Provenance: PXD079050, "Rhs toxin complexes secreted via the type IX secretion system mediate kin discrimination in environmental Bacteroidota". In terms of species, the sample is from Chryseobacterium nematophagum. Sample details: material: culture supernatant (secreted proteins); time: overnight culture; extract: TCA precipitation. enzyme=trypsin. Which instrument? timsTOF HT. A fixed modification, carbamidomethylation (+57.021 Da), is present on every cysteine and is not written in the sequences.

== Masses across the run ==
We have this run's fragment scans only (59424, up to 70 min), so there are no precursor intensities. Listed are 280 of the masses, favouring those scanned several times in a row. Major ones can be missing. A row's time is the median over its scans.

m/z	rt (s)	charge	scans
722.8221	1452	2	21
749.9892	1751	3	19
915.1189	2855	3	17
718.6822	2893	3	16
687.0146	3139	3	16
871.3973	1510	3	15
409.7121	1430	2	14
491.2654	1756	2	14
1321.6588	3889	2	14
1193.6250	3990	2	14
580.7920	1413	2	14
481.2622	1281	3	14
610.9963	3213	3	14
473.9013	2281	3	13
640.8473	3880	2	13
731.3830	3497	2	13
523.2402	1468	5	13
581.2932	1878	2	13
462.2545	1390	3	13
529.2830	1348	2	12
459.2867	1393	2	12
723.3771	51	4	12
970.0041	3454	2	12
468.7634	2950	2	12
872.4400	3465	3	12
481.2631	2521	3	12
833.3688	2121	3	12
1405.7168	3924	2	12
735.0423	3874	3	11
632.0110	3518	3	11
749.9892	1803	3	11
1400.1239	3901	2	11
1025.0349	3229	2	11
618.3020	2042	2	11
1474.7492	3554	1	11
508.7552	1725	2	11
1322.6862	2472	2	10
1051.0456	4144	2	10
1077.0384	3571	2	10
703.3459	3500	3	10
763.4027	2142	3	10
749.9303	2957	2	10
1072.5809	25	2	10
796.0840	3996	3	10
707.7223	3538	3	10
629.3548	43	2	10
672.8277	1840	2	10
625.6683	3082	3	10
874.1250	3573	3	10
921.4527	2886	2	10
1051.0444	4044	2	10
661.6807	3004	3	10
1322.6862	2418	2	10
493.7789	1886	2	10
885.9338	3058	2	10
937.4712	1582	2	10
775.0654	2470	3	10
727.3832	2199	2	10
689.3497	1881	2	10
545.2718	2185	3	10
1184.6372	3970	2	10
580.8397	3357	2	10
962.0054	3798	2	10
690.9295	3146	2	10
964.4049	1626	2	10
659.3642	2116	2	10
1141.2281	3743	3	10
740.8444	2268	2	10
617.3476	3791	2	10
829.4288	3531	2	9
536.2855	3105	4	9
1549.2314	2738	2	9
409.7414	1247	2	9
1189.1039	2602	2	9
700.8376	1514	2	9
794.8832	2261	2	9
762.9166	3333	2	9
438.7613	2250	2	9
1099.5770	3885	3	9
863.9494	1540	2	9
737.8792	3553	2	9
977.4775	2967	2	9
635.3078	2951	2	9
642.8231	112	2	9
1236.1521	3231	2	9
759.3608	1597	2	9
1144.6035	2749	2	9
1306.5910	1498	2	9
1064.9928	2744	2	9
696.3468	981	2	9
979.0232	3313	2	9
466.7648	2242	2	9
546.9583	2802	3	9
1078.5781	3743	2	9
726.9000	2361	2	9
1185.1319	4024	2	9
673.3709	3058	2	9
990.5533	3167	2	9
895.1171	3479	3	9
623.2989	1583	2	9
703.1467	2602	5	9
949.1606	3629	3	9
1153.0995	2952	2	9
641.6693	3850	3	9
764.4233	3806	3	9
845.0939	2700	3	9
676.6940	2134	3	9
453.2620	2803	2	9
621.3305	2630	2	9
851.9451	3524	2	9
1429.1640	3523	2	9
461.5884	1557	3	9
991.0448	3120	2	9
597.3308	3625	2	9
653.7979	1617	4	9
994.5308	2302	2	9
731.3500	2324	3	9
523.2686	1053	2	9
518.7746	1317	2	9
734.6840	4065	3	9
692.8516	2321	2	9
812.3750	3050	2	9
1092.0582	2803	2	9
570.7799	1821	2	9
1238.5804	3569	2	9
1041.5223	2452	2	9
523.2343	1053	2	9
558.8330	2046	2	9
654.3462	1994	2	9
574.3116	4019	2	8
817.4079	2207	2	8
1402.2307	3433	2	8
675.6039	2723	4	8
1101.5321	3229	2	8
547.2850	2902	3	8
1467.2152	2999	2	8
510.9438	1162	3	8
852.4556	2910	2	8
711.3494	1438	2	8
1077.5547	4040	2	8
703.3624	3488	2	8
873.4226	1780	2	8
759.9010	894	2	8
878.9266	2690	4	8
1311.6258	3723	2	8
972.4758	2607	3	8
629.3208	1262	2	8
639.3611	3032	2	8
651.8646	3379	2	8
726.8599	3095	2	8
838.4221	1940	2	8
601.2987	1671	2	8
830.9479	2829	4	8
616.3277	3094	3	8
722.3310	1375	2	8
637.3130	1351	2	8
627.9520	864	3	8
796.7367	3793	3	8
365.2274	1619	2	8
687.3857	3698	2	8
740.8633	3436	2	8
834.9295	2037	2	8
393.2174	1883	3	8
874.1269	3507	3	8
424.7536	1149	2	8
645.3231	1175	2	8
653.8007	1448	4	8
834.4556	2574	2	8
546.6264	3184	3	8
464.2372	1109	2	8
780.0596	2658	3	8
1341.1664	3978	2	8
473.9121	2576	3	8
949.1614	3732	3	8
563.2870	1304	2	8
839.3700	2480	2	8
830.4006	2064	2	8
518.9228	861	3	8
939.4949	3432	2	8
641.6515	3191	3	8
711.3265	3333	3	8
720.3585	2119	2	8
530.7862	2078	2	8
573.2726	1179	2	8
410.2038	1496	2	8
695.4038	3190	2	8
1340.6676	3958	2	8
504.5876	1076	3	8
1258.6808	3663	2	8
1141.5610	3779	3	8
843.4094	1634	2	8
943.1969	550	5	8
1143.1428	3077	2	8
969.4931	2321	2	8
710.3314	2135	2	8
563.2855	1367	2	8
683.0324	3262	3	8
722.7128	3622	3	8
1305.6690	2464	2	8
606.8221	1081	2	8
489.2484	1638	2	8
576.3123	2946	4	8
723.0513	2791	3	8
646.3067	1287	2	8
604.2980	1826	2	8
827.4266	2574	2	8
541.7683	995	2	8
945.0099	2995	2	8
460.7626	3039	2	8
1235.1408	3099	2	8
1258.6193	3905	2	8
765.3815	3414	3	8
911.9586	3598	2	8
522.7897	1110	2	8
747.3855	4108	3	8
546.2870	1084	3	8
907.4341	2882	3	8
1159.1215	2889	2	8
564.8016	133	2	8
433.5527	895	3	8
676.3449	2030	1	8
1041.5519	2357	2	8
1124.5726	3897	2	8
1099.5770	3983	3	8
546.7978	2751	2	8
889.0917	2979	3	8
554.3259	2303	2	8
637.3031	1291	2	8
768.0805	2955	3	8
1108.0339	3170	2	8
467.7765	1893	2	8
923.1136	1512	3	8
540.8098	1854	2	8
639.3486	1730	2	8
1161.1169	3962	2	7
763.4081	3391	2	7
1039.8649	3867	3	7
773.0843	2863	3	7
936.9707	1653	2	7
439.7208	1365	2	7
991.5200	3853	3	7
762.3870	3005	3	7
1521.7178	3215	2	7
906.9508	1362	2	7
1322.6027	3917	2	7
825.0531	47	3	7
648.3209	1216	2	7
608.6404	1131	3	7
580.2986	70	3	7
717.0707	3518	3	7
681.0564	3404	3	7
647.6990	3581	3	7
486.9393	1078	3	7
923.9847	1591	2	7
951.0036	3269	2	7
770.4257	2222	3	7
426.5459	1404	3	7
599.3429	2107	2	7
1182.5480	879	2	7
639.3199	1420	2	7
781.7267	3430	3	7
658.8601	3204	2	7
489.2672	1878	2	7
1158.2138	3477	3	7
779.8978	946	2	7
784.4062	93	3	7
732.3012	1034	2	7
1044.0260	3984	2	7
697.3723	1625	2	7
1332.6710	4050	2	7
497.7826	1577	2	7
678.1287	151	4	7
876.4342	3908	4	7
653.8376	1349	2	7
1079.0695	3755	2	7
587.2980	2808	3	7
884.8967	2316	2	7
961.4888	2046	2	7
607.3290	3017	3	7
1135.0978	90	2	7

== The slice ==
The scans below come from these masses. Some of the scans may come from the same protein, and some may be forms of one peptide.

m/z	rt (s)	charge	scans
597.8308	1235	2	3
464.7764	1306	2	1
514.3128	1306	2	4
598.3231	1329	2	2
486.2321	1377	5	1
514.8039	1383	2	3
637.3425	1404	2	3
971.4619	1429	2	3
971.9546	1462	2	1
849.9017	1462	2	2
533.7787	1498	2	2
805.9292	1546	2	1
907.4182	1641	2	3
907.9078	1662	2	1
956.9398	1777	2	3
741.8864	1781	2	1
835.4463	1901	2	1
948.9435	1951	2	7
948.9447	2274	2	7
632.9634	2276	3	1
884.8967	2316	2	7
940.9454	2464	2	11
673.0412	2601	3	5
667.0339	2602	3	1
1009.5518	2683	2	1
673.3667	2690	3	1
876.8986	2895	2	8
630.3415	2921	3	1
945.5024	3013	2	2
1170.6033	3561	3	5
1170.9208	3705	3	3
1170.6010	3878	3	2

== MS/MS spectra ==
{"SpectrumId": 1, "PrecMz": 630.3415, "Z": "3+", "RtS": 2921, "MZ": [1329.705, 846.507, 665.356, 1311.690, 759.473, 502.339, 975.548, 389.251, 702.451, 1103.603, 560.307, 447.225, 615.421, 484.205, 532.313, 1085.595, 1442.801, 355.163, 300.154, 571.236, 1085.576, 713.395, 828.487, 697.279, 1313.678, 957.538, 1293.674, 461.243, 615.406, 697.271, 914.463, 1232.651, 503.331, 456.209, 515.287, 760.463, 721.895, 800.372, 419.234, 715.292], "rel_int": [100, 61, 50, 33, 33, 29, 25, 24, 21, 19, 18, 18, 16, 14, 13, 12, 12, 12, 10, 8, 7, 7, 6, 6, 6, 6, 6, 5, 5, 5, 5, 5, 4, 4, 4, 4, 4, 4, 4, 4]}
Match: AEVFLPEQESGSLILTR
ID confidence: 99%
Alternative assignments: none close
Protein: Uncharacterized protein (D1632_12990, A0A3M7L968)
Interpreted peaks: [(300.154, "b3"), (355.163, "int PEQ"), (389.251, "y3"), (447.225, "b4"), (484.205, "int PEQE"), (502.339, "y4"), (532.313, "a5"), (560.307, "b5"), (571.236, "int PEQES"), (615.421, "y5"), (665.356, "y12^2+"), (702.451, "y6"), (721.895, "y13^2+"), (759.473, "y7"), (828.487, "y8-H2O"), (846.507, "y8"), (914.463, "b8"), (957.538, "y9-H2O"), (975.548, "y9"), (1085.595, "y10-H2O"), (1103.603, "y10"), (1232.651, "y11"), (1311.690, "y12-H2O"), (1329.705, "y12"), (1442.801, "y13")]

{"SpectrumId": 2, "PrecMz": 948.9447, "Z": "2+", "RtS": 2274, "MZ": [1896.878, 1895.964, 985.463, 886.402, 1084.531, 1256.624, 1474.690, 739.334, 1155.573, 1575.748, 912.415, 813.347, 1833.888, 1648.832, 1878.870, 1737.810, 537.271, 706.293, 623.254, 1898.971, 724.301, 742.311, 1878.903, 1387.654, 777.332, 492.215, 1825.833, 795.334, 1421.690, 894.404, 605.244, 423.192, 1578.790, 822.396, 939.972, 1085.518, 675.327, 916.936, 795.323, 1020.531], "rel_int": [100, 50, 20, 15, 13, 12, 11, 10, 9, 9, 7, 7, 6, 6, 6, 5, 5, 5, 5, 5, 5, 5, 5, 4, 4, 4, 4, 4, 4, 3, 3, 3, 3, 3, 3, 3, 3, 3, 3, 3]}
Match: ASYTSMTAVVFSDDM(ox)KK
ID confidence: 99%
Alternative assignments: none close
Protein: Uncharacterized protein (D1632_12990, A0A3M7L968)
Interpreted peaks: [(423.192, "b4"), (492.215, "b5-H2O"), (537.271, "y4"), (623.254, "b6-H2O"), (675.327, "y6-CH4SO"), (724.301, "b7-H2O"), (739.334, "y6"), (742.311, "b7"), (795.334, "b8-H2O"), (813.347, "b8"), (822.396, "y7-CH4SO"), (886.402, "y7"), (894.404, "b9-H2O"), (912.415, "b9"), (916.936, "parent-CH4SO^2+"), (985.463, "y8"), (1020.531, "y9-CH4SO"), (1084.531, "y9"), (1155.573, "y10"), (1256.624, "y11"), (1387.654, "y12"), (1474.690, "y13"), (1575.748, "y14"), (1825.833, "y16"), (1896.878, "parent")]

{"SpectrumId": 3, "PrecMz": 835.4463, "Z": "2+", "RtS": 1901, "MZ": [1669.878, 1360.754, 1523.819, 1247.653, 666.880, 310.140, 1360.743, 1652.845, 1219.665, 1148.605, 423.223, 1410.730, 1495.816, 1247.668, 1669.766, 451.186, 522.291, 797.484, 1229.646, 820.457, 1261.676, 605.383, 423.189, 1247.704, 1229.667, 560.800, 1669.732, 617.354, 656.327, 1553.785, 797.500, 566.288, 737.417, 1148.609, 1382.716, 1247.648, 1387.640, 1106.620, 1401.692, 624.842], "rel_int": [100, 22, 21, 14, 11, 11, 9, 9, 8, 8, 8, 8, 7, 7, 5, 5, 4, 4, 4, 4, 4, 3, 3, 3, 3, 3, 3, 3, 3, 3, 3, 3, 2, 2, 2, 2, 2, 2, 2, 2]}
Match: TGYQ(deam)LKKDNVVIYQ
ID confidence: 95%
Alternative assignments: none close
Protein: Uncharacterized protein (D1632_12990, A0A3M7L968)
Interpreted peaks: [(310.140, "y2"), (423.189, "a4"), (423.223, "y3"), (451.186, "b4"), (522.291, "y4"), (566.288, "b10-NH3^2+"), (820.457, "b7"), (1106.620, "y9"), (1148.605, "b10"), (1219.665, "a11"), (1229.646, "b11-H2O"), (1247.668, "b11"), (1360.743, "b12"), (1495.816, "a13"), (1523.819, "b13"), (1669.878, "parent")]

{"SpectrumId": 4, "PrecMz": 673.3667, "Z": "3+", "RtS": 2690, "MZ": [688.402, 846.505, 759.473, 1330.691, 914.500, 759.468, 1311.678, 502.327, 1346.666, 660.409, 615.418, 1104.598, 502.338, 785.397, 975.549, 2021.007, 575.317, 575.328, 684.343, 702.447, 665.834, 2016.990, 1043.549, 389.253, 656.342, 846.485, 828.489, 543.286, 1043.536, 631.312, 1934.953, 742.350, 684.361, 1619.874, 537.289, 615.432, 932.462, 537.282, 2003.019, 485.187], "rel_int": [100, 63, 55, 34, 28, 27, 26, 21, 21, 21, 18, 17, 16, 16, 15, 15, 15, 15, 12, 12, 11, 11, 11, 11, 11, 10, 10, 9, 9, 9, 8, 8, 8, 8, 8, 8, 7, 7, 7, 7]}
Relative to scan 1, the neutral mass is about 129.08 Da heavier. The peaks in common include that scan's y3, y4, y5, y6, y7, y8 and y9. Shifted by that mass: that scan's b8 to 1043.536 (b9 here).
Match: KAEVFLPEQ(deam)ESGSLILTR
ID confidence: 99%
Alternative assignments: none close
Protein: Uncharacterized protein (D1632_12990, A0A3M7L968)
Interpreted peaks: [(389.253, "y3"), (485.187, "int PEQ(deam)E"), (502.338, "y4"), (575.317, "b5"), (615.418, "y5"), (660.409, "a6"), (665.834, "y12^2+"), (688.402, "b6"), (702.447, "y6"), (759.473, "y7"), (828.489, "y8-H2O"), (846.505, "y8"), (914.500, "b8"), (975.549, "y9"), (1043.536, "b9"), (1104.598, "y10"), (1330.691, "y12")]

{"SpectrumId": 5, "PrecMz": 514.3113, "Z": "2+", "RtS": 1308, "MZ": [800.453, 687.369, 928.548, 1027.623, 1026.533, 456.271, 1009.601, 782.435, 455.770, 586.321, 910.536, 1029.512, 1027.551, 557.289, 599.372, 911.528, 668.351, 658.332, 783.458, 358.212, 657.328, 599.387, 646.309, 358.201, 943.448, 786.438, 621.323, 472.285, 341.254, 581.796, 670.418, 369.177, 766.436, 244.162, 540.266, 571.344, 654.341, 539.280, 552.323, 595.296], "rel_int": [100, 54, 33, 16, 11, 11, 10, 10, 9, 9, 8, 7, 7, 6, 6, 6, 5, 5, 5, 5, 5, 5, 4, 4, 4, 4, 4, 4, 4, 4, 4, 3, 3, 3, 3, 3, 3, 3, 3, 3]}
Match: VKLTEVNPK
ID confidence: 99%
Alternative assignments: none close
Protein: Uncharacterized protein (D1632_12990, A0A3M7L968)
Interpreted peaks: [(244.162, "y2"), (341.254, "b3"), (358.212, "y3"), (455.770, "y8-H2O^2+"), (456.271, "y8-NH3^2+"), (571.344, "b5"), (586.321, "y5"), (670.418, "b6"), (687.369, "y6"), (766.436, "b7-H2O"), (782.435, "y7-H2O"), (800.453, "y7"), (910.536, "y8-H2O"), (911.528, "y8-NH3"), (928.548, "y8"), (1027.623, "parent")]

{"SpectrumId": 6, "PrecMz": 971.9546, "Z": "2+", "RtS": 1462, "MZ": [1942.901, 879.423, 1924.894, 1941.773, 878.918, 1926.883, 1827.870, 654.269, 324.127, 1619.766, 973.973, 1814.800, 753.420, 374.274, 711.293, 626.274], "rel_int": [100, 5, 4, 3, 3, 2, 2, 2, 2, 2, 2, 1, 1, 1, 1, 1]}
Match: DAHGCIGSAGYTYSQ(deam)VKK
ID confidence: 85%
Alternative assignments: other - 15%
Protein: Uncharacterized protein (D1632_12990, A0A3M7L968)
Interpreted peaks: [(324.127, "b3"), (374.274, "y3"), (626.274, "a6"), (654.269, "b6"), (711.293, "b7"), (753.420, "y6"), (878.918, "y16^2+"), (879.423, "y16^2+ isotope"), (1619.766, "y15"), (1827.870, "y17"), (1942.901, "parent")]

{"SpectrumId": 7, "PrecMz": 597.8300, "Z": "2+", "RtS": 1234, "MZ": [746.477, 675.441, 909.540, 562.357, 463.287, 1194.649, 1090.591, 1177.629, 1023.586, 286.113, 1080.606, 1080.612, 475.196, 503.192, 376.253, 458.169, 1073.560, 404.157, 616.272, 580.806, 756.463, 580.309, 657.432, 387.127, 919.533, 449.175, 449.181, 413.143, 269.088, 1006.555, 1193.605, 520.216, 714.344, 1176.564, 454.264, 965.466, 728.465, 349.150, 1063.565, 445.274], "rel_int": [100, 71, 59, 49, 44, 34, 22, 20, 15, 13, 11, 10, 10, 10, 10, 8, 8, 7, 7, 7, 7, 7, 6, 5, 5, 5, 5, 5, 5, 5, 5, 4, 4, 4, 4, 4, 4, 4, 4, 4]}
Match: NGNYALVSTKK
ID confidence: 99%
Alternative assignments: none close
Protein: Uncharacterized protein (D1632_12990, A0A3M7L968)
Interpreted peaks: [(269.088, "b3-NH3"), (286.113, "b3"), (349.150, "int NYA"), (376.253, "y3"), (445.274, "y4-H2O"), (449.175, "b4"), (463.287, "y4"), (503.192, "b5-NH3"), (520.216, "b5"), (562.357, "y5"), (616.272, "b6-NH3"), (657.432, "y6-H2O"), (675.441, "y6"), (728.465, "y7-H2O"), (746.477, "y7"), (909.540, "y8"), (1006.555, "y9-NH3"), (1023.586, "y9"), (1080.606, "y10"), (1194.649, "parent")]

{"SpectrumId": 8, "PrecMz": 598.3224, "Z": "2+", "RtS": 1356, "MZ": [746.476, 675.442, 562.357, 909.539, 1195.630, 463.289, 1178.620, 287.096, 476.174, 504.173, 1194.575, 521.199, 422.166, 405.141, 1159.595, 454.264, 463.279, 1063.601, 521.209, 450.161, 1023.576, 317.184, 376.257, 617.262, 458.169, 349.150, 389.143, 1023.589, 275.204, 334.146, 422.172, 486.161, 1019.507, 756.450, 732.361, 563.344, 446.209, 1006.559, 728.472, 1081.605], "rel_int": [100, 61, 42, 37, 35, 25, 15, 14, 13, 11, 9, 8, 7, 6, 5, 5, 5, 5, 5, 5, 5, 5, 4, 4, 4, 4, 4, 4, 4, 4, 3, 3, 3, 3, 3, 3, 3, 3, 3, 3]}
Relative to scan 7, this peptide measures about 0.98 Da heavier. The peaks in common include that scan's y3, y4, y5, y6, y7, y8 and y9. Shifted by that mass: scan 7's b3 to 287.096, b4 to 450.161, b5 to 521.199.
Match: N(deam)GNYALVSTKK
ID confidence: 85%
Alternative assignments: NGN(deam)YALVSTKK - 5%
Protein: Uncharacterized protein (D1632_12990, A0A3M7L968)
Interpreted peaks, assuming the first: [(275.204, "y2"), (287.096, "b3"), (317.184, "int STK"), (349.150, "int NYA"), (376.257, "y3"), (422.166, "a4"), (450.161, "b4"), (463.289, "y4"), (504.173, "b5-NH3"), (521.199, "b5"), (562.357, "y5"), (617.262, "b6-NH3"), (675.442, "y6"), (728.472, "y7-H2O"), (746.476, "y7"), (909.539, "y8"), (1006.559, "y9-NH3"), (1023.589, "y9"), (1195.630, "parent")]

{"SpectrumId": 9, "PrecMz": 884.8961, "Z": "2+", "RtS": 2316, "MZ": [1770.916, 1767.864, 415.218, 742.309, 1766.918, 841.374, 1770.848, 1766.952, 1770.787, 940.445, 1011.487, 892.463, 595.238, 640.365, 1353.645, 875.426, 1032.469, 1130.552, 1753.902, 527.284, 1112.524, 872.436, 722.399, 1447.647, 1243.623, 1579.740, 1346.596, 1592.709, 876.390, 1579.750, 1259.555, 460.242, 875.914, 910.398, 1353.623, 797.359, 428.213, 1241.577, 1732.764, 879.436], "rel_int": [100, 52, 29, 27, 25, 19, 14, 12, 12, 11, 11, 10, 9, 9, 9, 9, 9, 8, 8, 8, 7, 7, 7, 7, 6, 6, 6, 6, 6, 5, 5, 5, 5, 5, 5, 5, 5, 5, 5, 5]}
Compared with scan 2, the neutral mass is about 128.10 Da lighter. Shifted by that mass: that scan's y12 to 1259.555 (y11 here), y13 to 1346.596 (y12 here), y14 to 1447.647 (y13 here).
Match: ASYTSM(ox)TAVVFSDDMK
ID confidence: 99%
Alternative assignments: none close
Protein: Uncharacterized protein (D1632_12990, A0A3M7L968)
Interpreted peaks: [(595.238, "y5"), (742.309, "y6"), (841.374, "y7"), (876.390, "parent-NH3^2+"), (910.398, "b9-H2O"), (940.445, "y8"), (1011.487, "y9"), (1112.524, "y10"), (1259.555, "y11"), (1346.596, "y12"), (1447.647, "y13"), (1592.709, "y14-H2O")]

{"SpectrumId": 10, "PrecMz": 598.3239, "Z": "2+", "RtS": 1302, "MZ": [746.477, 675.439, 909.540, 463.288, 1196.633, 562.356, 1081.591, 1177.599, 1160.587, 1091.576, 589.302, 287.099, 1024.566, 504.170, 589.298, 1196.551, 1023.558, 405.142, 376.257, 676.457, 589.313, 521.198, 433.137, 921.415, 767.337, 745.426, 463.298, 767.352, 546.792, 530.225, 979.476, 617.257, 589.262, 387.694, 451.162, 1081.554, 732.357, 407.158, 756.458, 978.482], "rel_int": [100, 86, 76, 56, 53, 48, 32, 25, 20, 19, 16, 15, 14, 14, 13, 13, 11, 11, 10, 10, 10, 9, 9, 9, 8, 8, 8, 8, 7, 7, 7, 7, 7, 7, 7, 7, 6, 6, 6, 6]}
Same precursor as scan 8. A modification may sit on another residue here, which would move the fragments between the two sites. The peaks in common include that scan's b3, b5, y3, y4, y5, y6, y7 and y8.
Match: NGN(deam)YALVSTKK
ID confidence: 98%
Alternative assignments: none close
Protein: Uncharacterized protein (D1632_12990, A0A3M7L968)
Interpreted peaks: [(287.099, "b3"), (376.257, "y3"), (407.158, "int GN(deam)YA"), (433.137, "b4-NH3"), (463.288, "y4"), (504.170, "b5-NH3"), (521.198, "b5"), (562.356, "y5"), (589.313, "parent-H2O^2+"), (617.257, "b6-NH3"), (675.439, "y6"), (746.477, "y7"), (909.540, "y8"), (1024.566, "y9"), (1081.591, "y10")]

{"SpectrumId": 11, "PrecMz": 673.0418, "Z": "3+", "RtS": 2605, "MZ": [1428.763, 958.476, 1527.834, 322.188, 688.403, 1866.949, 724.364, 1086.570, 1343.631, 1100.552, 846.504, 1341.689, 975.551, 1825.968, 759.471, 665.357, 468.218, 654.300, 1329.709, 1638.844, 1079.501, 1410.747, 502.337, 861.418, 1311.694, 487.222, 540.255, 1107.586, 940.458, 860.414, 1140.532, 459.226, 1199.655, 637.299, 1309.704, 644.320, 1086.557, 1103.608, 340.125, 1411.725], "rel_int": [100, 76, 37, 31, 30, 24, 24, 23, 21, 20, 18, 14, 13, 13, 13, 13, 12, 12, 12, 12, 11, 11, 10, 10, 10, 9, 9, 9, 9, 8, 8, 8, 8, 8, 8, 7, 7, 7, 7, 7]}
Against scan 4, this peptide measures about 0.97 Da lighter. Shared peaks include scan 4's b6, y4, y7, y8 and y9. Shifted by that mass, divided by the ion's charge: scan 4's y10 to 1103.608, y12 to 1329.709, y12^2+ to 665.357.
Match: KAEVFLPEQESGSLILTR
ID confidence: 90%
Alternative assignments: none close
Protein: Uncharacterized protein (D1632_12990, A0A3M7L968)
Interpreted peaks: [(502.337, "y4"), (665.357, "y12^2+"), (688.403, "b6"), (759.471, "y7"), (846.504, "y8"), (975.551, "y9"), (1086.570, "y10-NH3"), (1103.608, "y10"), (1311.694, "y12-H2O"), (1329.709, "y12"), (1825.968, "b17-NH3")]

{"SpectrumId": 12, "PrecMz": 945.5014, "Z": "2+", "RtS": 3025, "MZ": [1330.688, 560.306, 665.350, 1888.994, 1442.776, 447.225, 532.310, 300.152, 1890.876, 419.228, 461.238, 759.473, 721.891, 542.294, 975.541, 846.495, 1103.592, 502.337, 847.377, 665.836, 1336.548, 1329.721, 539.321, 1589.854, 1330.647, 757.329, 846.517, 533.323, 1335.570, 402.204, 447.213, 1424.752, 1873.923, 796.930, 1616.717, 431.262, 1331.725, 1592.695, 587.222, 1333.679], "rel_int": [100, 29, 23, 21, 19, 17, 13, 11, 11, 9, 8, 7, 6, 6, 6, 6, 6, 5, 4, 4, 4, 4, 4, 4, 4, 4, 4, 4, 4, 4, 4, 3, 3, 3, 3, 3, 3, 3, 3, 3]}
Match: AEVFLPEQESGSLILTR at M+1
ID confidence: 90%
Alternative assignments: none close
Protein: Uncharacterized protein (D1632_12990, A0A3M7L968)
Interpreted peaks: [(300.152, "b3"), (419.228, "a4"), (447.225, "b4"), (502.337, "y4"), (532.310, "a5"), (542.294, "b5-H2O"), (560.306, "b5"), (665.350, "y12^2+"), (721.891, "y13^2+"), (759.473, "y7"), (846.495, "y8"), (975.541, "y9"), (1103.592, "y10"), (1329.721, "y12"), (1424.752, "y13-H2O"), (1442.776, "y13"), (1589.854, "y14"), (1888.994, "parent")]

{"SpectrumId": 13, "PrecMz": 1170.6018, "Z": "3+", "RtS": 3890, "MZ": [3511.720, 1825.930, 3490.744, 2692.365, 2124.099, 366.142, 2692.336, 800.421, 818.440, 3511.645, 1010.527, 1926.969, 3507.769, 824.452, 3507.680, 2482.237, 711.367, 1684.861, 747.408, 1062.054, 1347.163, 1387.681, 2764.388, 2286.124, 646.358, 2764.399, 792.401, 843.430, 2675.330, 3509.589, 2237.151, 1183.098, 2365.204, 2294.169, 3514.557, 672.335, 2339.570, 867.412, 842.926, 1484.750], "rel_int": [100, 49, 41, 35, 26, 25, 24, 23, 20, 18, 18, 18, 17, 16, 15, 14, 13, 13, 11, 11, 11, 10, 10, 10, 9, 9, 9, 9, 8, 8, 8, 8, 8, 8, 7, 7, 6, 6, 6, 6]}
Match: NITLGFTAPTEAGNPVTPTTSNTTLWLNYSSIK
ID confidence: 90%
Alternative assignments: none close
Protein: Uncharacterized protein (D1632_18075, A0A3M7L8E3)
Interpreted peaks: [(646.358, "b6"), (711.367, "y6"), (747.408, "b7"), (800.421, "b8-H2O"), (818.440, "b8"), (824.452, "y7"), (1010.527, "y8"), (1062.054, "y19^2+"), (1183.098, "y22^2+"), (1387.681, "b14"), (1484.750, "b15"), (1684.861, "b17"), (1825.930, "y16"), (1926.969, "y17"), (2237.151, "y20"), (2286.124, "b23"), (2294.169, "y21"), (2365.204, "y22"), (2482.237, "b25-H2O"), (2675.330, "y25-NH3"), (2692.336, "y25")]

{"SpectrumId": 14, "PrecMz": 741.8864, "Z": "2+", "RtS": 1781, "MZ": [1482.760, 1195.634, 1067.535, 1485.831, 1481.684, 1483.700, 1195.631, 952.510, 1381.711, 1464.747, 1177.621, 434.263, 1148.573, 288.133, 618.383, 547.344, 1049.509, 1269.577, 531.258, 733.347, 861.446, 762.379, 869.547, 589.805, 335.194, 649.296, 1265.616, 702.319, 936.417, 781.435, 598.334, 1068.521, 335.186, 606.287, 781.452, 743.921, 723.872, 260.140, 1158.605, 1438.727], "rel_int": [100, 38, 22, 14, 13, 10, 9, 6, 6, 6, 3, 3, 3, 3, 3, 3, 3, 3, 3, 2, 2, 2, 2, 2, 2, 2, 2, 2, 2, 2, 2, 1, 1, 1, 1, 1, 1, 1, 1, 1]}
Match: TWKN(deam)GNYALVSTK
ID confidence: 99%
Alternative assignments: none close
Protein: Uncharacterized protein (D1632_12990, A0A3M7L968)
Interpreted peaks: [(260.140, "a2"), (288.133, "b2"), (335.194, "y3"), (434.263, "y4"), (531.258, "b4"), (547.344, "y5"), (589.805, "y11-NH3^2+"), (618.383, "y6"), (702.319, "b6"), (781.452, "y7"), (936.417, "b8"), (952.510, "y9"), (1049.509, "b9"), (1067.535, "y10"), (1148.573, "b10"), (1177.621, "y11-H2O"), (1195.631, "y11"), (1381.711, "y12"), (1482.760, "parent")]

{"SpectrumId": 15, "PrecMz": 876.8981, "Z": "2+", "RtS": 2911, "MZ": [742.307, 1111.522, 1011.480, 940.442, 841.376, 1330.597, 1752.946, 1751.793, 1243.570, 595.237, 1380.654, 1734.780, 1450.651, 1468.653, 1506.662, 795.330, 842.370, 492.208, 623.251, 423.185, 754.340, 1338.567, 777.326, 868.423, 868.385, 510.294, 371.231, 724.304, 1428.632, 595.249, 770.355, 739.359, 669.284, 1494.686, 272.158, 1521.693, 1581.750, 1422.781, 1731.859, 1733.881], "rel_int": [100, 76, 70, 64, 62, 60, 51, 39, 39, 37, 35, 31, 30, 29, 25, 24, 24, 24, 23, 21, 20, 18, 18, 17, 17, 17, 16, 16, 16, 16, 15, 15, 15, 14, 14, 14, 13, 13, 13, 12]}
Relative to scan 9, the neutral mass is about 16.00 Da lighter. The peaks in common include that scan's y5, y7 and y8. Shifted by that mass: that scan's y11 to 1243.570, y12 to 1330.597.
Match: ASYTSMTAVVFSDDMK
ID confidence: 90%
Alternative assignments: none close
Protein: Uncharacterized protein (D1632_12990, A0A3M7L968)
Interpreted peaks: [(272.158, "int TAV"), (371.231, "int TAVV"), (423.185, "b4"), (492.208, "b5-H2O"), (595.237, "y5"), (623.251, "b6-H2O"), (742.307, "b7"), (795.330, "b8-H2O"), (841.376, "y7"), (868.385, "parent-NH3^2+"), (940.442, "y8"), (1011.480, "b10"), (1243.570, "y11"), (1330.597, "y12")]

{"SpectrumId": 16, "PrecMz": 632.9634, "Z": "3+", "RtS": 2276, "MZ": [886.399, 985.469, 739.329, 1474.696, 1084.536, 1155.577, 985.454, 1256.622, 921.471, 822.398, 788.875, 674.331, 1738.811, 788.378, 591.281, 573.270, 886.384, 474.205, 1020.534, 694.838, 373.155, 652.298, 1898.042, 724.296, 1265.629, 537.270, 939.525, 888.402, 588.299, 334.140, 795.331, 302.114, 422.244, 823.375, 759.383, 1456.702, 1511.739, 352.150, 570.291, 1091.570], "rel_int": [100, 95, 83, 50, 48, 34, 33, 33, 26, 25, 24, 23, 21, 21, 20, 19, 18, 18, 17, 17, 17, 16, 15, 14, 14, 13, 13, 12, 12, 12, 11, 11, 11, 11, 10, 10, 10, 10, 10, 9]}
Same neutral mass as scan 2, in a different charge state and at about the same time. Shared peaks include scan 2's y4, y6, y7, y8, y9, y10, y11 and y13.
Match: ASYTSMTAVVFSDDM(ox)KK
ID confidence: 99%
Alternative assignments: none close
Protein: Uncharacterized protein (D1632_12990, A0A3M7L968)
Interpreted peaks: [(334.140, "int SYT-H2O"), (352.150, "int SYT"), (422.244, "y3"), (537.270, "y4"), (588.299, "y5-CH4SO"), (652.298, "y5"), (724.296, "b7-H2O"), (739.329, "y6"), (788.378, "y14^2+"), (788.875, "y14^2+ isotope"), (795.331, "b8-H2O"), (822.398, "y7-CH4SO"), (886.399, "y7"), (921.471, "y8-CH4SO"), (985.469, "y8"), (1020.534, "y9-CH4SO"), (1084.536, "y9"), (1091.570, "y10-CH4SO"), (1155.577, "y10"), (1256.622, "y11"), (1474.696, "y13"), (1511.739, "y14-CH4SO"), (1738.811, "y15")]

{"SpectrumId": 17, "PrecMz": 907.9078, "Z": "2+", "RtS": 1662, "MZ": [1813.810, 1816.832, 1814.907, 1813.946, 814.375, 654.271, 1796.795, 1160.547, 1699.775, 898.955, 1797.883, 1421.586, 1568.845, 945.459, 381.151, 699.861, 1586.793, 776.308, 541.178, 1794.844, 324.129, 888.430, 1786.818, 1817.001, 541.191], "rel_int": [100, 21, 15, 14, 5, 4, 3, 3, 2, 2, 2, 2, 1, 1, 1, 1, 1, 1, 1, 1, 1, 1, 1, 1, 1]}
Match: DAHGCIGSAGYTYSQVK at M+1
ID confidence: 85%
Alternative assignments: other - 15%
Protein: Uncharacterized protein (D1632_12990, A0A3M7L968)
Interpreted peaks: [(324.129, "b3"), (381.151, "b4"), (541.178, "b5"), (654.271, "b6"), (776.308, "b15-NH3^2+"), (814.375, "y15^2+"), (888.430, "y7"), (945.459, "y8"), (1160.547, "y11"), (1813.810, "parent")]

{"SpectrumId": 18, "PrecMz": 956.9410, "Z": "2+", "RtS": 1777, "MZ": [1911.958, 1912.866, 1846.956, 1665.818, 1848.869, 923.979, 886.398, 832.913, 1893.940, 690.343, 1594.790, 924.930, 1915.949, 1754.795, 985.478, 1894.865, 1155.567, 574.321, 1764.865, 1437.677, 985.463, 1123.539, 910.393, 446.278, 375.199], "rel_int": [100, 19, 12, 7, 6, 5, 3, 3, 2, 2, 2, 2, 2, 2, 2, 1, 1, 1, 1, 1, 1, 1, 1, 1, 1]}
Against scan 2, the neutral mass is about 15.99 Da heavier. Shared peaks include that scan's y7, y8 and y10.
Match: ASYTSM(ox)TAVVFSDDM(ox)KK
ID confidence: 90%
Alternative assignments: none close
Protein: Uncharacterized protein (D1632_12990, A0A3M7L968)
Interpreted peaks: [(886.398, "y7"), (910.393, "b9-H2O"), (985.463, "y8"), (1155.567, "y10"), (1754.795, "y15"), (1912.866, "parent")]

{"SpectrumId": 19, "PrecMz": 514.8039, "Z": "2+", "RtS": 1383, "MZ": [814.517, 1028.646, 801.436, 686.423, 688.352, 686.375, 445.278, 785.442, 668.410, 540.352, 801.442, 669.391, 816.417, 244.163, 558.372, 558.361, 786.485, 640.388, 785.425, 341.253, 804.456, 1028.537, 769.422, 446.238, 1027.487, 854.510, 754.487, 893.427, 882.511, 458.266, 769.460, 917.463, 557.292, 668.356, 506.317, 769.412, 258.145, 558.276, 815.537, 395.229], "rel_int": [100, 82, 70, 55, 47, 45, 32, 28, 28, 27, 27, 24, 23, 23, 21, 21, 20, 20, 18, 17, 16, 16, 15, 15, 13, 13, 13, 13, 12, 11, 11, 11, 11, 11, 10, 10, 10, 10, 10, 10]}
Against scan 5, this peptide measures about 0.99 Da heavier. The peaks in common include scan 5's b3 and y2. Shifted by that mass: scan 5's y6 to 688.352, y7 to 801.436.
Match: VKLTEVN(deam)PK
ID confidence: 85%
Alternative assignments: VKLTEN(deam)VPK - 5%
Protein: Uncharacterized protein (D1632_12990, A0A3M7L968)
Interpreted peaks, assuming the first: [(244.163, "y2"), (341.253, "b3"), (458.266, "y4"), (688.352, "y6"), (785.442, "b7"), (801.436, "y7")]

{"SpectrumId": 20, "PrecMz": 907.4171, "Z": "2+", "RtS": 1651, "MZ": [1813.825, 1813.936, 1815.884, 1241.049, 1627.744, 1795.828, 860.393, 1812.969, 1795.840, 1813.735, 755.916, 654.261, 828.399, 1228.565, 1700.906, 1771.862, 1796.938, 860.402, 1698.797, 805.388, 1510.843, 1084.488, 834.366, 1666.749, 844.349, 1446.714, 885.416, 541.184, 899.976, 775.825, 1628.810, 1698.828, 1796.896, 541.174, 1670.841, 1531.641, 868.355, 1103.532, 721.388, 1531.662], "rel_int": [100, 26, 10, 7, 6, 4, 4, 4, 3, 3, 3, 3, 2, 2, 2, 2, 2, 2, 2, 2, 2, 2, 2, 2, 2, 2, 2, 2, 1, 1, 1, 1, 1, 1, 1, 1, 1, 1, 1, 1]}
Match: DAHGCIGSAGYTYSQVK
ID confidence: 90%
Alternative assignments: none close
Protein: Uncharacterized protein (D1632_12990, A0A3M7L968)
Interpreted peaks: [(541.184, "b5"), (654.261, "b6"), (775.825, "b15-H2O^2+"), (805.388, "y15-H2O^2+"), (834.366, "b16^2+"), (1103.532, "y10"), (1627.744, "y15"), (1698.797, "y16"), (1813.825, "parent")]

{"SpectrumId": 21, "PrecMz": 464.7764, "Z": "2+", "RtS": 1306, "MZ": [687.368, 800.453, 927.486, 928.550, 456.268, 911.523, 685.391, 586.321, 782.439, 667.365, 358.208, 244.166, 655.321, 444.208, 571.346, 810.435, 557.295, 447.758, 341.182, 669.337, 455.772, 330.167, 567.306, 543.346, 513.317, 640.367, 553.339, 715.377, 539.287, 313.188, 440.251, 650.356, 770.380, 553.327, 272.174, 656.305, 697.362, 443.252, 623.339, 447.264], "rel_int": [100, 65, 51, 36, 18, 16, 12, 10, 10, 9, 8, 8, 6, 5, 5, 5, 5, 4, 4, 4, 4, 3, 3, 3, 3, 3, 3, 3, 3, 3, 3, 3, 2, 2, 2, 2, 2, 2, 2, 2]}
Relative to scan 5, this peptide measures about 99.07 Da lighter. Shared peaks include scan 5's y2, y3, y5, y6 and y7. Shifted by that mass: that scan's b6 to 571.346 (b5 here).
Match: KLTEVNPK
ID confidence: 99%
Alternative assignments: none close
Protein: Uncharacterized protein (D1632_12990, A0A3M7L968)
Interpreted peaks: [(244.166, "y2"), (330.167, "int TEV"), (341.182, "y3-NH3"), (358.208, "y3"), (440.251, "y4-NH3"), (443.252, "int LTEV"), (444.208, "int TEVN"), (455.772, "parent-H2O^2+"), (456.268, "parent-NH3^2+"), (553.339, "b5-H2O"), (571.346, "b5"), (586.321, "y5"), (685.391, "b6"), (687.368, "y6"), (782.439, "b7"), (800.453, "y7"), (928.550, "parent")]

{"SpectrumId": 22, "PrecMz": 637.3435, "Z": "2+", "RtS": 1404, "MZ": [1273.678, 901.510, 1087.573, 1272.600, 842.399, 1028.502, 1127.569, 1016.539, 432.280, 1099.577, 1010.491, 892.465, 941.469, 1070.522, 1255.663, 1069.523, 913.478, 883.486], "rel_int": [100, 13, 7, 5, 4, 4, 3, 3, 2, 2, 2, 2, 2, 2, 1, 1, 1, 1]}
Match: SVADPTRN(deam)VSVK
ID confidence: 98%
Alternative assignments: none close
Protein: Uncharacterized protein (D1632_18075, A0A3M7L8E3)
Interpreted peaks: [(432.280, "y4"), (842.399, "b8"), (901.510, "y8"), (913.478, "a9"), (941.469, "b9"), (1010.491, "b10-H2O"), (1016.539, "y9"), (1028.502, "b10"), (1087.573, "y10"), (1099.577, "a11"), (1127.569, "b11"), (1273.678, "parent")]

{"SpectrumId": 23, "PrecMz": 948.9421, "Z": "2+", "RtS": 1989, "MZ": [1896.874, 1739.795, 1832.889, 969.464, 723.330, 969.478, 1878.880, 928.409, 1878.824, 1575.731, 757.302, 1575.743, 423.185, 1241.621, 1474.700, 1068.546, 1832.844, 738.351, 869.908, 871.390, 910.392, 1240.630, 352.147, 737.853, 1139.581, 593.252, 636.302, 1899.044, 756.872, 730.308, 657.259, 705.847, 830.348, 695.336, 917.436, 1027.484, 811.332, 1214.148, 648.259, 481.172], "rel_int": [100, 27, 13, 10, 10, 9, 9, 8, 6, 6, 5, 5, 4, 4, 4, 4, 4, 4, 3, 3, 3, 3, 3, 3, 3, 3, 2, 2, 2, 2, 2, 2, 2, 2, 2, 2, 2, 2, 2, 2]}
The same precursor as scan 2, but 5 min earlier. A modification may sit on another residue here, which would move the fragments between the two sites. Shared peaks include scan 2's b4, y13 and y14.
Match: ASYTSM(ox)TAVVFSDDMKK
ID confidence: 99%
Alternative assignments: none close
Protein: Uncharacterized protein (D1632_12990, A0A3M7L968)
Interpreted peaks: [(423.185, "b4"), (636.302, "y5"), (657.259, "b6"), (723.330, "y6"), (737.853, "y13^2+"), (738.351, "y13^2+ isotope"), (811.332, "b8-H2O"), (869.908, "y15^2+"), (910.392, "b9-H2O"), (928.409, "b9"), (969.478, "y8"), (1027.484, "b10"), (1068.546, "y9"), (1139.581, "y10"), (1240.630, "y11"), (1474.700, "y13"), (1575.743, "y14"), (1896.874, "parent")]

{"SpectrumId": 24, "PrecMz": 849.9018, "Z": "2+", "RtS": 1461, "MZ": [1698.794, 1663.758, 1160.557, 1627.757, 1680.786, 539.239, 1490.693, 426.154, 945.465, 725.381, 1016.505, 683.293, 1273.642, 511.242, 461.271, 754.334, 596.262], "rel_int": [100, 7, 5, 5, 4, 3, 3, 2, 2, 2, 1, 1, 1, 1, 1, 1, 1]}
Compared with scan 20, this peptide measures about 115.03 Da lighter. Shared peaks include that scan's y15. Shifted by that mass: that scan's b5 to 426.154 (b4 here), b6 to 539.239 (b5 here).
Match: AHGCIGSAGYTYSQVK
ID confidence: 99%
Alternative assignments: none close
Protein: Uncharacterized protein (D1632_12990, A0A3M7L968)
Interpreted peaks: [(426.154, "b4"), (461.271, "y4"), (511.242, "a5"), (539.239, "b5"), (596.262, "b6"), (683.293, "b7"), (725.381, "y6"), (754.334, "b8"), (945.465, "y8"), (1016.505, "y9"), (1160.557, "y11"), (1273.642, "y12"), (1490.693, "y14"), (1627.757, "y15"), (1698.794, "parent")]

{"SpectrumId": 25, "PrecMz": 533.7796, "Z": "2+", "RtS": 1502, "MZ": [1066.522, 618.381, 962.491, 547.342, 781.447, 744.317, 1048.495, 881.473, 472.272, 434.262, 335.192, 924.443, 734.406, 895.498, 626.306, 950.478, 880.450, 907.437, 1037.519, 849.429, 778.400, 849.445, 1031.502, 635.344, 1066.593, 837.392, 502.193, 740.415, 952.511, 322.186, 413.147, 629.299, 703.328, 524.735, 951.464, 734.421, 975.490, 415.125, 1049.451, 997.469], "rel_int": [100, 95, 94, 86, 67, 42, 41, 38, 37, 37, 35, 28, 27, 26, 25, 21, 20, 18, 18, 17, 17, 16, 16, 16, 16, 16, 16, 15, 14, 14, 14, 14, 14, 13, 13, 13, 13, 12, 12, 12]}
Against scan 7, the neutral mass is about 128.10 Da lighter. Moved by the same mass: scan 7's y4 to 335.192 (y3 here), y5 to 434.262 (y4 here), y6 to 547.342 (y5 here), y7 to 618.381 (y6 here), y8 to 781.447 (y7 here).
Match: NGNYALVSTK
ID confidence: 99%
Alternative assignments: none close
Protein: Uncharacterized protein (D1632_12990, A0A3M7L968)
Interpreted peaks: [(335.192, "y3"), (434.262, "y4"), (547.342, "y5"), (618.381, "y6"), (781.447, "y7"), (895.498, "y8"), (952.511, "y9")]

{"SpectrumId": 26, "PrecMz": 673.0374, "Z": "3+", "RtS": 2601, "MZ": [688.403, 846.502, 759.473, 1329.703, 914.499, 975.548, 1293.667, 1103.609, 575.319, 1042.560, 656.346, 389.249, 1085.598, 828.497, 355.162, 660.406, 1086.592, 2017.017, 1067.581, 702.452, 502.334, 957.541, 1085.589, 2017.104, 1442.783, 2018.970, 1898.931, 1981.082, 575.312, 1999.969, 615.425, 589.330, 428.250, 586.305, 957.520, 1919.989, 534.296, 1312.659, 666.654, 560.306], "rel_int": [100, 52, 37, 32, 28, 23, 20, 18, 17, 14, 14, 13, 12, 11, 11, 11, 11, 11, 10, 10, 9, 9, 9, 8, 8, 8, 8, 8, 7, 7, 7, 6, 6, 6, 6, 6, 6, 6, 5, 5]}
Same precursor as scan 11 and at about the same time. Recurring here: that scan's b6, y4, y7, y8, y9, y10 and y12.
Match: KAEVFLPEQESGSLILTR
ID confidence: 99%
Alternative assignments: none close
Protein: Uncharacterized protein (D1632_12990, A0A3M7L968)
Interpreted peaks: [(355.162, "int PEQ"), (389.249, "y3"), (428.250, "b4"), (502.334, "y4"), (575.319, "b5"), (586.305, "b10^2+"), (615.425, "y5"), (656.346, "y12-H2O^2+"), (660.406, "a6"), (688.403, "b6"), (702.452, "y6"), (759.473, "y7"), (828.497, "y8-H2O"), (846.502, "y8"), (914.499, "b8"), (957.541, "y9-H2O"), (975.548, "y9"), (1042.560, "b9"), (1085.598, "y10-H2O"), (1086.592, "y10-H2O isotope"), (1103.609, "y10"), (1329.703, "y12"), (1442.783, "y13"), (2017.104, "parent")]

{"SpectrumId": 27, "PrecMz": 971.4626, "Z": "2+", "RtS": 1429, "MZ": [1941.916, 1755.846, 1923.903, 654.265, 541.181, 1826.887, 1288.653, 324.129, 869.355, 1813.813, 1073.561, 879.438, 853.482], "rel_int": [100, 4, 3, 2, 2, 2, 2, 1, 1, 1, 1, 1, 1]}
Compared with scan 6, the neutral mass is about 0.98 Da lighter. The peaks in common include scan 6's b3 and b6. Shifted by that mass: scan 6's y17 to 1826.887.
Match: DAHGCIGSAGYTYSQVKK
ID confidence: 90%
Alternative assignments: none close
Protein: Uncharacterized protein (D1632_12990, A0A3M7L968)
Interpreted peaks: [(324.129, "b3"), (541.181, "b5"), (654.265, "b6"), (853.482, "y7"), (869.355, "b9"), (1073.561, "y9"), (1288.653, "y12"), (1755.846, "y16"), (1826.887, "y17"), (1941.916, "parent")]

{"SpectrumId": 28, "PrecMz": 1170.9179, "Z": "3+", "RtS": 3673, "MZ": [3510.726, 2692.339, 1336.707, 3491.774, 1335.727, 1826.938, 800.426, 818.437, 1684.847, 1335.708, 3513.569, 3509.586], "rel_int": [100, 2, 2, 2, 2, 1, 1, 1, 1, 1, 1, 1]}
Match: NITLGFTAPTEAGNPVTPTTSN(deam)TTLWLNYSSIK
ID confidence: 20%
Alternative assignments: NITLGFTAPTEAGNPVTPTTSNTTLWLN(deam)YSSIK - 20%; NITLGFTAPTEAGNPVTPTTSNTTLWLNYSSIK at M+1 - 10%; other - 50%
Protein: Uncharacterized protein (D1632_18075, A0A3M7L8E3), if the peptide is right
Interpreted peaks, assuming the first: [(800.426, "b8-H2O"), (818.437, "b8"), (1684.847, "b17"), (1826.938, "y16")]

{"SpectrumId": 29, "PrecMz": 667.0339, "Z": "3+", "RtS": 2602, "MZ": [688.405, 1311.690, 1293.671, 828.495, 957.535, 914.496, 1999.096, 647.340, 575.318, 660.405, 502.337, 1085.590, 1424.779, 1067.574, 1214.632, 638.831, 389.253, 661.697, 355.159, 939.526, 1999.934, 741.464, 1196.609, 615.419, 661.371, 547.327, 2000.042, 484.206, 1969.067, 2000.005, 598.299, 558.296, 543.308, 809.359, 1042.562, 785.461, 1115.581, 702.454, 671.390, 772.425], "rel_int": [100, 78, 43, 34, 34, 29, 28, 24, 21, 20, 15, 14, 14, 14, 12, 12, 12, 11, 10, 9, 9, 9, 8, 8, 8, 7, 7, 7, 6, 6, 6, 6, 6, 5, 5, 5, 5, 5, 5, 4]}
Compared with scan 26, the neutral mass is about 18.01 Da lighter. Recurring here: scan 26's b5, b6, b8, b9, y3, y4, y5 and y6. Moved by the same mass: scan 26's y8 to 828.495, y9 to 957.535, y10 to 1085.590, y12 to 1311.690, y13 to 1424.779.
Match: KAEVFLPEQES(-h2o)GSLILTR
ID confidence: 65%
Alternative assignments: KAEVFLPEQESGS(-h2o)LILTR - 15%; other - 20%
Protein: Uncharacterized protein (D1632_12990, A0A3M7L968), if the peptide is right
Interpreted peaks, assuming the first: [(355.159, "int PEQ"), (389.253, "y3"), (484.206, "int PEQE"), (502.337, "y4"), (543.308, "y10^2+"), (547.327, "a5"), (558.296, "b5-NH3"), (575.318, "b5"), (615.419, "y5"), (647.340, "y12-H2O^2+"), (660.405, "a6"), (661.371, "parent-NH3^3+"), (671.390, "b6-NH3"), (688.405, "b6"), (702.454, "y6"), (741.464, "y7-H2O"), (785.461, "b7"), (828.495, "y8"), (914.496, "b8"), (939.526, "y9-H2O"), (957.535, "y9"), (1042.562, "b9"), (1067.574, "y10-H2O"), (1085.590, "y10"), (1196.609, "y11-H2O"), (1214.632, "y11"), (1293.671, "y12-H2O"), (1311.690, "y12"), (1424.779, "y13"), (1999.096, "parent")]

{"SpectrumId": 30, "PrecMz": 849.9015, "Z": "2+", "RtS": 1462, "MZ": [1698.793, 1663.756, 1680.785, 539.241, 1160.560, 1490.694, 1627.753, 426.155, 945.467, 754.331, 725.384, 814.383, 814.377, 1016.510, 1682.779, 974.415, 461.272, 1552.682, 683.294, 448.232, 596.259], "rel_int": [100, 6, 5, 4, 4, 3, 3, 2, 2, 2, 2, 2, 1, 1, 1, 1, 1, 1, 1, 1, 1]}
The same precursor as scan 24 and at about the same time. Recurring here: that scan's b8, y4, y6, y8, y9, y11, y14 and y15.
Match: AHGCIGSAGYTYSQVK
ID confidence: 99%
Alternative assignments: none close
Protein: Uncharacterized protein (D1632_12990, A0A3M7L968)
Interpreted peaks: [(426.155, "b4"), (461.272, "y4"), (539.241, "b5"), (596.259, "b6"), (683.294, "b7"), (725.384, "y6"), (754.331, "b8"), (814.383, "y15^2+"), (945.467, "y8"), (974.415, "b10"), (1016.510, "y9"), (1160.560, "y11"), (1490.694, "y14"), (1552.682, "b15"), (1627.753, "y15"), (1698.793, "parent")]

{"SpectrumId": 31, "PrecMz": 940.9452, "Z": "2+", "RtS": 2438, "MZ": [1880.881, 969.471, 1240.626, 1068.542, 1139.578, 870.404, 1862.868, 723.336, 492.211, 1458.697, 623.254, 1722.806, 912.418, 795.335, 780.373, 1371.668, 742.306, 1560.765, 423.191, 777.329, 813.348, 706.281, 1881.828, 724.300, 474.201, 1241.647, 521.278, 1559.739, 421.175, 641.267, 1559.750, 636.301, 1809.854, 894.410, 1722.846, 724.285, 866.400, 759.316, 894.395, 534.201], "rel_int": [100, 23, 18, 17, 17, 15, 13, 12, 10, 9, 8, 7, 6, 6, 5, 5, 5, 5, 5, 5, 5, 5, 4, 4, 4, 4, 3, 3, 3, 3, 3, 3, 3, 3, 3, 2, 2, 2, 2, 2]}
Against scan 16, the neutral mass is about 15.99 Da lighter. Shifted by that mass: scan 16's y4 to 521.278, y5 to 636.301, y6 to 723.336, y7 to 870.404, y8 to 969.471.
Match: ASYTSMTAVVFSDDMKK
ID confidence: 99%
Alternative assignments: none close
Protein: Uncharacterized protein (D1632_12990, A0A3M7L968)
Interpreted peaks: [(421.175, "int TSMT"), (423.191, "b4"), (492.211, "b5-H2O"), (521.278, "y4"), (623.254, "b6-H2O"), (636.301, "y5"), (641.267, "b6"), (723.336, "y6"), (724.300, "b7-H2O"), (742.306, "b7"), (780.373, "y14^2+"), (795.335, "b8-H2O"), (813.348, "b8"), (870.404, "y7"), (894.410, "b9-H2O"), (912.418, "b9"), (969.471, "y8"), (1068.542, "y9"), (1139.578, "y10"), (1240.626, "y11"), (1371.668, "y12"), (1458.697, "y13"), (1559.739, "y14"), (1722.806, "y15"), (1809.854, "y16"), (1880.881, "parent")]

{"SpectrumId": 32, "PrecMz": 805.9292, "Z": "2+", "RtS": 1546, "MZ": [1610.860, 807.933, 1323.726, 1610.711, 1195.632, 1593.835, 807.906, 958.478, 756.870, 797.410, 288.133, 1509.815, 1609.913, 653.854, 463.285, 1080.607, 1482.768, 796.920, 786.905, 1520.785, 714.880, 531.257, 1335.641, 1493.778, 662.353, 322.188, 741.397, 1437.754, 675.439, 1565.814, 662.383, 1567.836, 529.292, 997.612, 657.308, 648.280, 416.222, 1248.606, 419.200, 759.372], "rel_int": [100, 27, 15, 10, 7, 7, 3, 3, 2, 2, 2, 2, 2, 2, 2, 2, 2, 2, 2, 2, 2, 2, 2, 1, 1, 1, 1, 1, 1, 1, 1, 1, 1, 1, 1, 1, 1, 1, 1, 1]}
Relative to scan 14, the neutral mass is about 128.09 Da heavier. The peaks in common include scan 14's b2 and b4. Moved by the same mass: scan 14's y3 to 463.285 (y4 here), y5 to 675.439 (y6 here), y9 to 1080.607 (y10 here), y10 to 1195.632 (y11 here), y11 to 1323.726 (y12 here).
Match: TWKN(deam)GNYALVSTKK
ID confidence: 90%
Alternative assignments: none close
Protein: Uncharacterized protein (D1632_12990, A0A3M7L968)
Interpreted peaks: [(288.133, "b2"), (463.285, "y4"), (531.257, "b4"), (653.854, "y12-NH3^2+"), (675.439, "y6"), (796.920, "parent-H2O^2+"), (797.410, "parent-NH3^2+"), (1080.607, "y10"), (1195.632, "y11"), (1323.726, "y12"), (1509.815, "y13"), (1610.860, "parent")]

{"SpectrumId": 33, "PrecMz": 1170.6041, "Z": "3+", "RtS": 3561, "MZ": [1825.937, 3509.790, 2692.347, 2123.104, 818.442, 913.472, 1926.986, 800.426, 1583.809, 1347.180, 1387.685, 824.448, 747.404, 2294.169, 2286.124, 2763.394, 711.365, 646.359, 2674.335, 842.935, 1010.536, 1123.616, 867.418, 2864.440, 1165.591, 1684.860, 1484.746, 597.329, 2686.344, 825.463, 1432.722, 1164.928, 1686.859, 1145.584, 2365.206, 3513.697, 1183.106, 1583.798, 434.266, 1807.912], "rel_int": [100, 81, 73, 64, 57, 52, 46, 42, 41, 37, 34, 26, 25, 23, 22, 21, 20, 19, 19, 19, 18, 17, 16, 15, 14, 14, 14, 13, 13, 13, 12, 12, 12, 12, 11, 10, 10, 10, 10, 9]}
Same precursor as scan 13, but 5 min earlier. Shared peaks include scan 13's y7, y8, y16, y17, y21, y22, y22^2+ and y25.
Match: NITLGFTAPTEAGNPVTPTTSNTTLWLNYSSIK
ID confidence: 99%
Alternative assignments: none close
Protein: Uncharacterized protein (D1632_18075, A0A3M7L8E3)
Interpreted peaks: [(434.266, "y4"), (597.329, "y5"), (646.359, "b6"), (711.365, "y6"), (747.404, "b7"), (800.426, "b8-H2O"), (818.442, "b8"), (824.448, "y7"), (913.472, "y16^2+"), (1010.536, "y8"), (1123.616, "y9"), (1145.584, "b11"), (1164.928, "parent-NH3^3+"), (1183.106, "y22^2+"), (1387.685, "b14"), (1432.722, "y27^2+"), (1484.746, "b15"), (1583.809, "b16"), (1684.860, "b17"), (1807.912, "y16-H2O"), (1825.937, "y16"), (1926.986, "y17"), (2123.104, "y19"), (2286.124, "b23"), (2294.169, "y21"), (2365.206, "y22"), (2674.335, "y25-H2O"), (2686.344, "b26"), (2692.347, "y25"), (2763.394, "y26"), (2864.440, "y27"), (3509.790, "parent")]

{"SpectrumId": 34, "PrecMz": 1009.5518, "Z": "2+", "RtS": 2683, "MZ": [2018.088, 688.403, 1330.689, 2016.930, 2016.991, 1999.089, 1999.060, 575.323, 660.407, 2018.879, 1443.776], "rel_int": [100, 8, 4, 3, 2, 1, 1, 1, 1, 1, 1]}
Match: KAEVFLPEQ(deam)ESGSLILTR
ID confidence: 45%
Alternative assignments: other - 55%
Protein: Uncharacterized protein (D1632_12990, A0A3M7L968), if the peptide is right
Interpreted peaks: [(575.323, "b5"), (660.407, "a6"), (688.403, "b6"), (1330.689, "y12"), (1443.776, "y13"), (2018.088, "parent")]

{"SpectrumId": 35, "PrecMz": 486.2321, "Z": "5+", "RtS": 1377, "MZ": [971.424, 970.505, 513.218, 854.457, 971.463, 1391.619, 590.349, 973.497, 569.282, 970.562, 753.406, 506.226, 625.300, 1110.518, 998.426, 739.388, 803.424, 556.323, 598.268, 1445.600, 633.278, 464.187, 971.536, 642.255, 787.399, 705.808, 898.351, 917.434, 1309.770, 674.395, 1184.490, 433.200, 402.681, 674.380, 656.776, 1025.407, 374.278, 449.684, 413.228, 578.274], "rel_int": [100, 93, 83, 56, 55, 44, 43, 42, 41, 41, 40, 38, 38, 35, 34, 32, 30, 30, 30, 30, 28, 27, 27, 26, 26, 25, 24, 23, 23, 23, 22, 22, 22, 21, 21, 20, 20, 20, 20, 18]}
Match: VGGDRDAHGCIGSAGYTYSQ(deam)VKK
ID confidence: 85%
Alternative assignments: other - 15%
Protein: Uncharacterized protein (D1632_12990, A0A3M7L968)
Interpreted peaks: [(374.278, "y3"), (433.200, "b9^2+"), (513.218, "b10^2+"), (590.349, "y5"), (598.268, "b12^2+"), (633.278, "b13-NH3^2+"), (705.808, "b15^2+"), (753.406, "y6"), (854.457, "y7"), (1025.407, "b10")]

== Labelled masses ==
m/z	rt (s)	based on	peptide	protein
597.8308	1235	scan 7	NGNYALVSTKK	Uncharacterized protein (A0A3M7L968)
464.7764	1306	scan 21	KLTEVNPK	Uncharacterized protein (A0A3M7L968)
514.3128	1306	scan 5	VKLTEVNPK	Uncharacterized protein (A0A3M7L968)
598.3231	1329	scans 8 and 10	NGN(deam)YALVSTKK	Uncharacterized protein (A0A3M7L968)
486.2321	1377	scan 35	VGGDRDAHGCIGSAGYTYSQ(deam)VKK	Uncharacterized protein (A0A3M7L968)
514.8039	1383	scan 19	VKLTEVN(deam)PK	Uncharacterized protein (A0A3M7L968)
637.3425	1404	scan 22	SVADPTRN(deam)VSVK	Uncharacterized protein (A0A3M7L8E3)
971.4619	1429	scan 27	DAHGCIGSAGYTYSQVKK	Uncharacterized protein (A0A3M7L968)
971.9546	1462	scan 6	DAHGCIGSAGYTYSQ(deam)VKK	Uncharacterized protein (A0A3M7L968)
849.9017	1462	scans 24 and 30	AHGCIGSAGYTYSQVK	Uncharacterized protein (A0A3M7L968)
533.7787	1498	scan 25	NGNYALVSTK	Uncharacterized protein (A0A3M7L968)
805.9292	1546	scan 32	TWKN(deam)GNYALVSTKK	Uncharacterized protein (A0A3M7L968)
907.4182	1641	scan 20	DAHGCIGSAGYTYSQVK	Uncharacterized protein (A0A3M7L968)
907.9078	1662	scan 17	DAHGCIGSAGYTYSQVK at M+1	Uncharacterized protein (A0A3M7L968)
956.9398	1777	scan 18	ASYTSM(ox)TAVVFSDDM(ox)KK	Uncharacterized protein (A0A3M7L968)
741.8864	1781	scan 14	TWKN(deam)GNYALVSTK	Uncharacterized protein (A0A3M7L968)
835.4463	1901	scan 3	TGYQ(deam)LKKDNVVIYQ	Uncharacterized protein (A0A3M7L968)
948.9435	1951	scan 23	ASYTSM(ox)TAVVFSDDMKK	Uncharacterized protein (A0A3M7L968)
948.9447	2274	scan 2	ASYTSMTAVVFSDDM(ox)KK	Uncharacterized protein (A0A3M7L968)
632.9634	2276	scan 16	ASYTSMTAVVFSDDM(ox)KK	Uncharacterized protein (A0A3M7L968)
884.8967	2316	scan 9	ASYTSM(ox)TAVVFSDDMK	Uncharacterized protein (A0A3M7L968)
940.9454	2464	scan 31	ASYTSMTAVVFSDDMKK	Uncharacterized protein (A0A3M7L968)
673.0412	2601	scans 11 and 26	KAEVFLPEQESGSLILTR	Uncharacterized protein (A0A3M7L968)
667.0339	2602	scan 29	KAEVFLPEQES(-h2o)GSLILTR (uncertain)	Uncharacterized protein (A0A3M7L968), if the peptide is right
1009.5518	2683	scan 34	KAEVFLPEQ(deam)ESGSLILTR (only a guess)	Uncharacterized protein (A0A3M7L968), if the peptide is right
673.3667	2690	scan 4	KAEVFLPEQ(deam)ESGSLILTR	Uncharacterized protein (A0A3M7L968)
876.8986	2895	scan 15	ASYTSMTAVVFSDDMK	Uncharacterized protein (A0A3M7L968)
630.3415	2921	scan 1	AEVFLPEQESGSLILTR	Uncharacterized protein (A0A3M7L968)
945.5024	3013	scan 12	AEVFLPEQESGSLILTR at M+1	Uncharacterized protein (A0A3M7L968)
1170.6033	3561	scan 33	NITLGFTAPTEAGNPVTPTTSNTTLWLNYSSIK	Uncharacterized protein (A0A3M7L8E3)
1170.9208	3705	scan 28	NITLGFTAPTEAGNPVTPTTSN(deam)TTLWLNYSSIK (only a guess)	Uncharacterized protein (A0A3M7L8E3), if the peptide is right
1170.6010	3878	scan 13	NITLGFTAPTEAGNPVTPTTSNTTLWLNYSSIK	Uncharacterized protein (A0A3M7L8E3)

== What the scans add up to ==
- Scans 1, 2, 3, 4, 5, 6, 7, 8, 9, 10, 11, 12, 14, 15, 16, 17, 18, 19, 20, 21, 23, 24, 25, 26, 27, 30, 31, 32 and 35: 15 peptides of Uncharacterized protein (D1632_12990, A0A3M7L968). These scans cover residues 21-43, 53-95 and 101-128 of its 128 residues. Scans 29 and 34 may belong here too.
- Scans 13, 22 and 33: 2 peptides of Uncharacterized protein (D1632_18075, A0A3M7L8E3). These scans cover residues 52-96 of its 192 residues. Scan 28 may belong here too.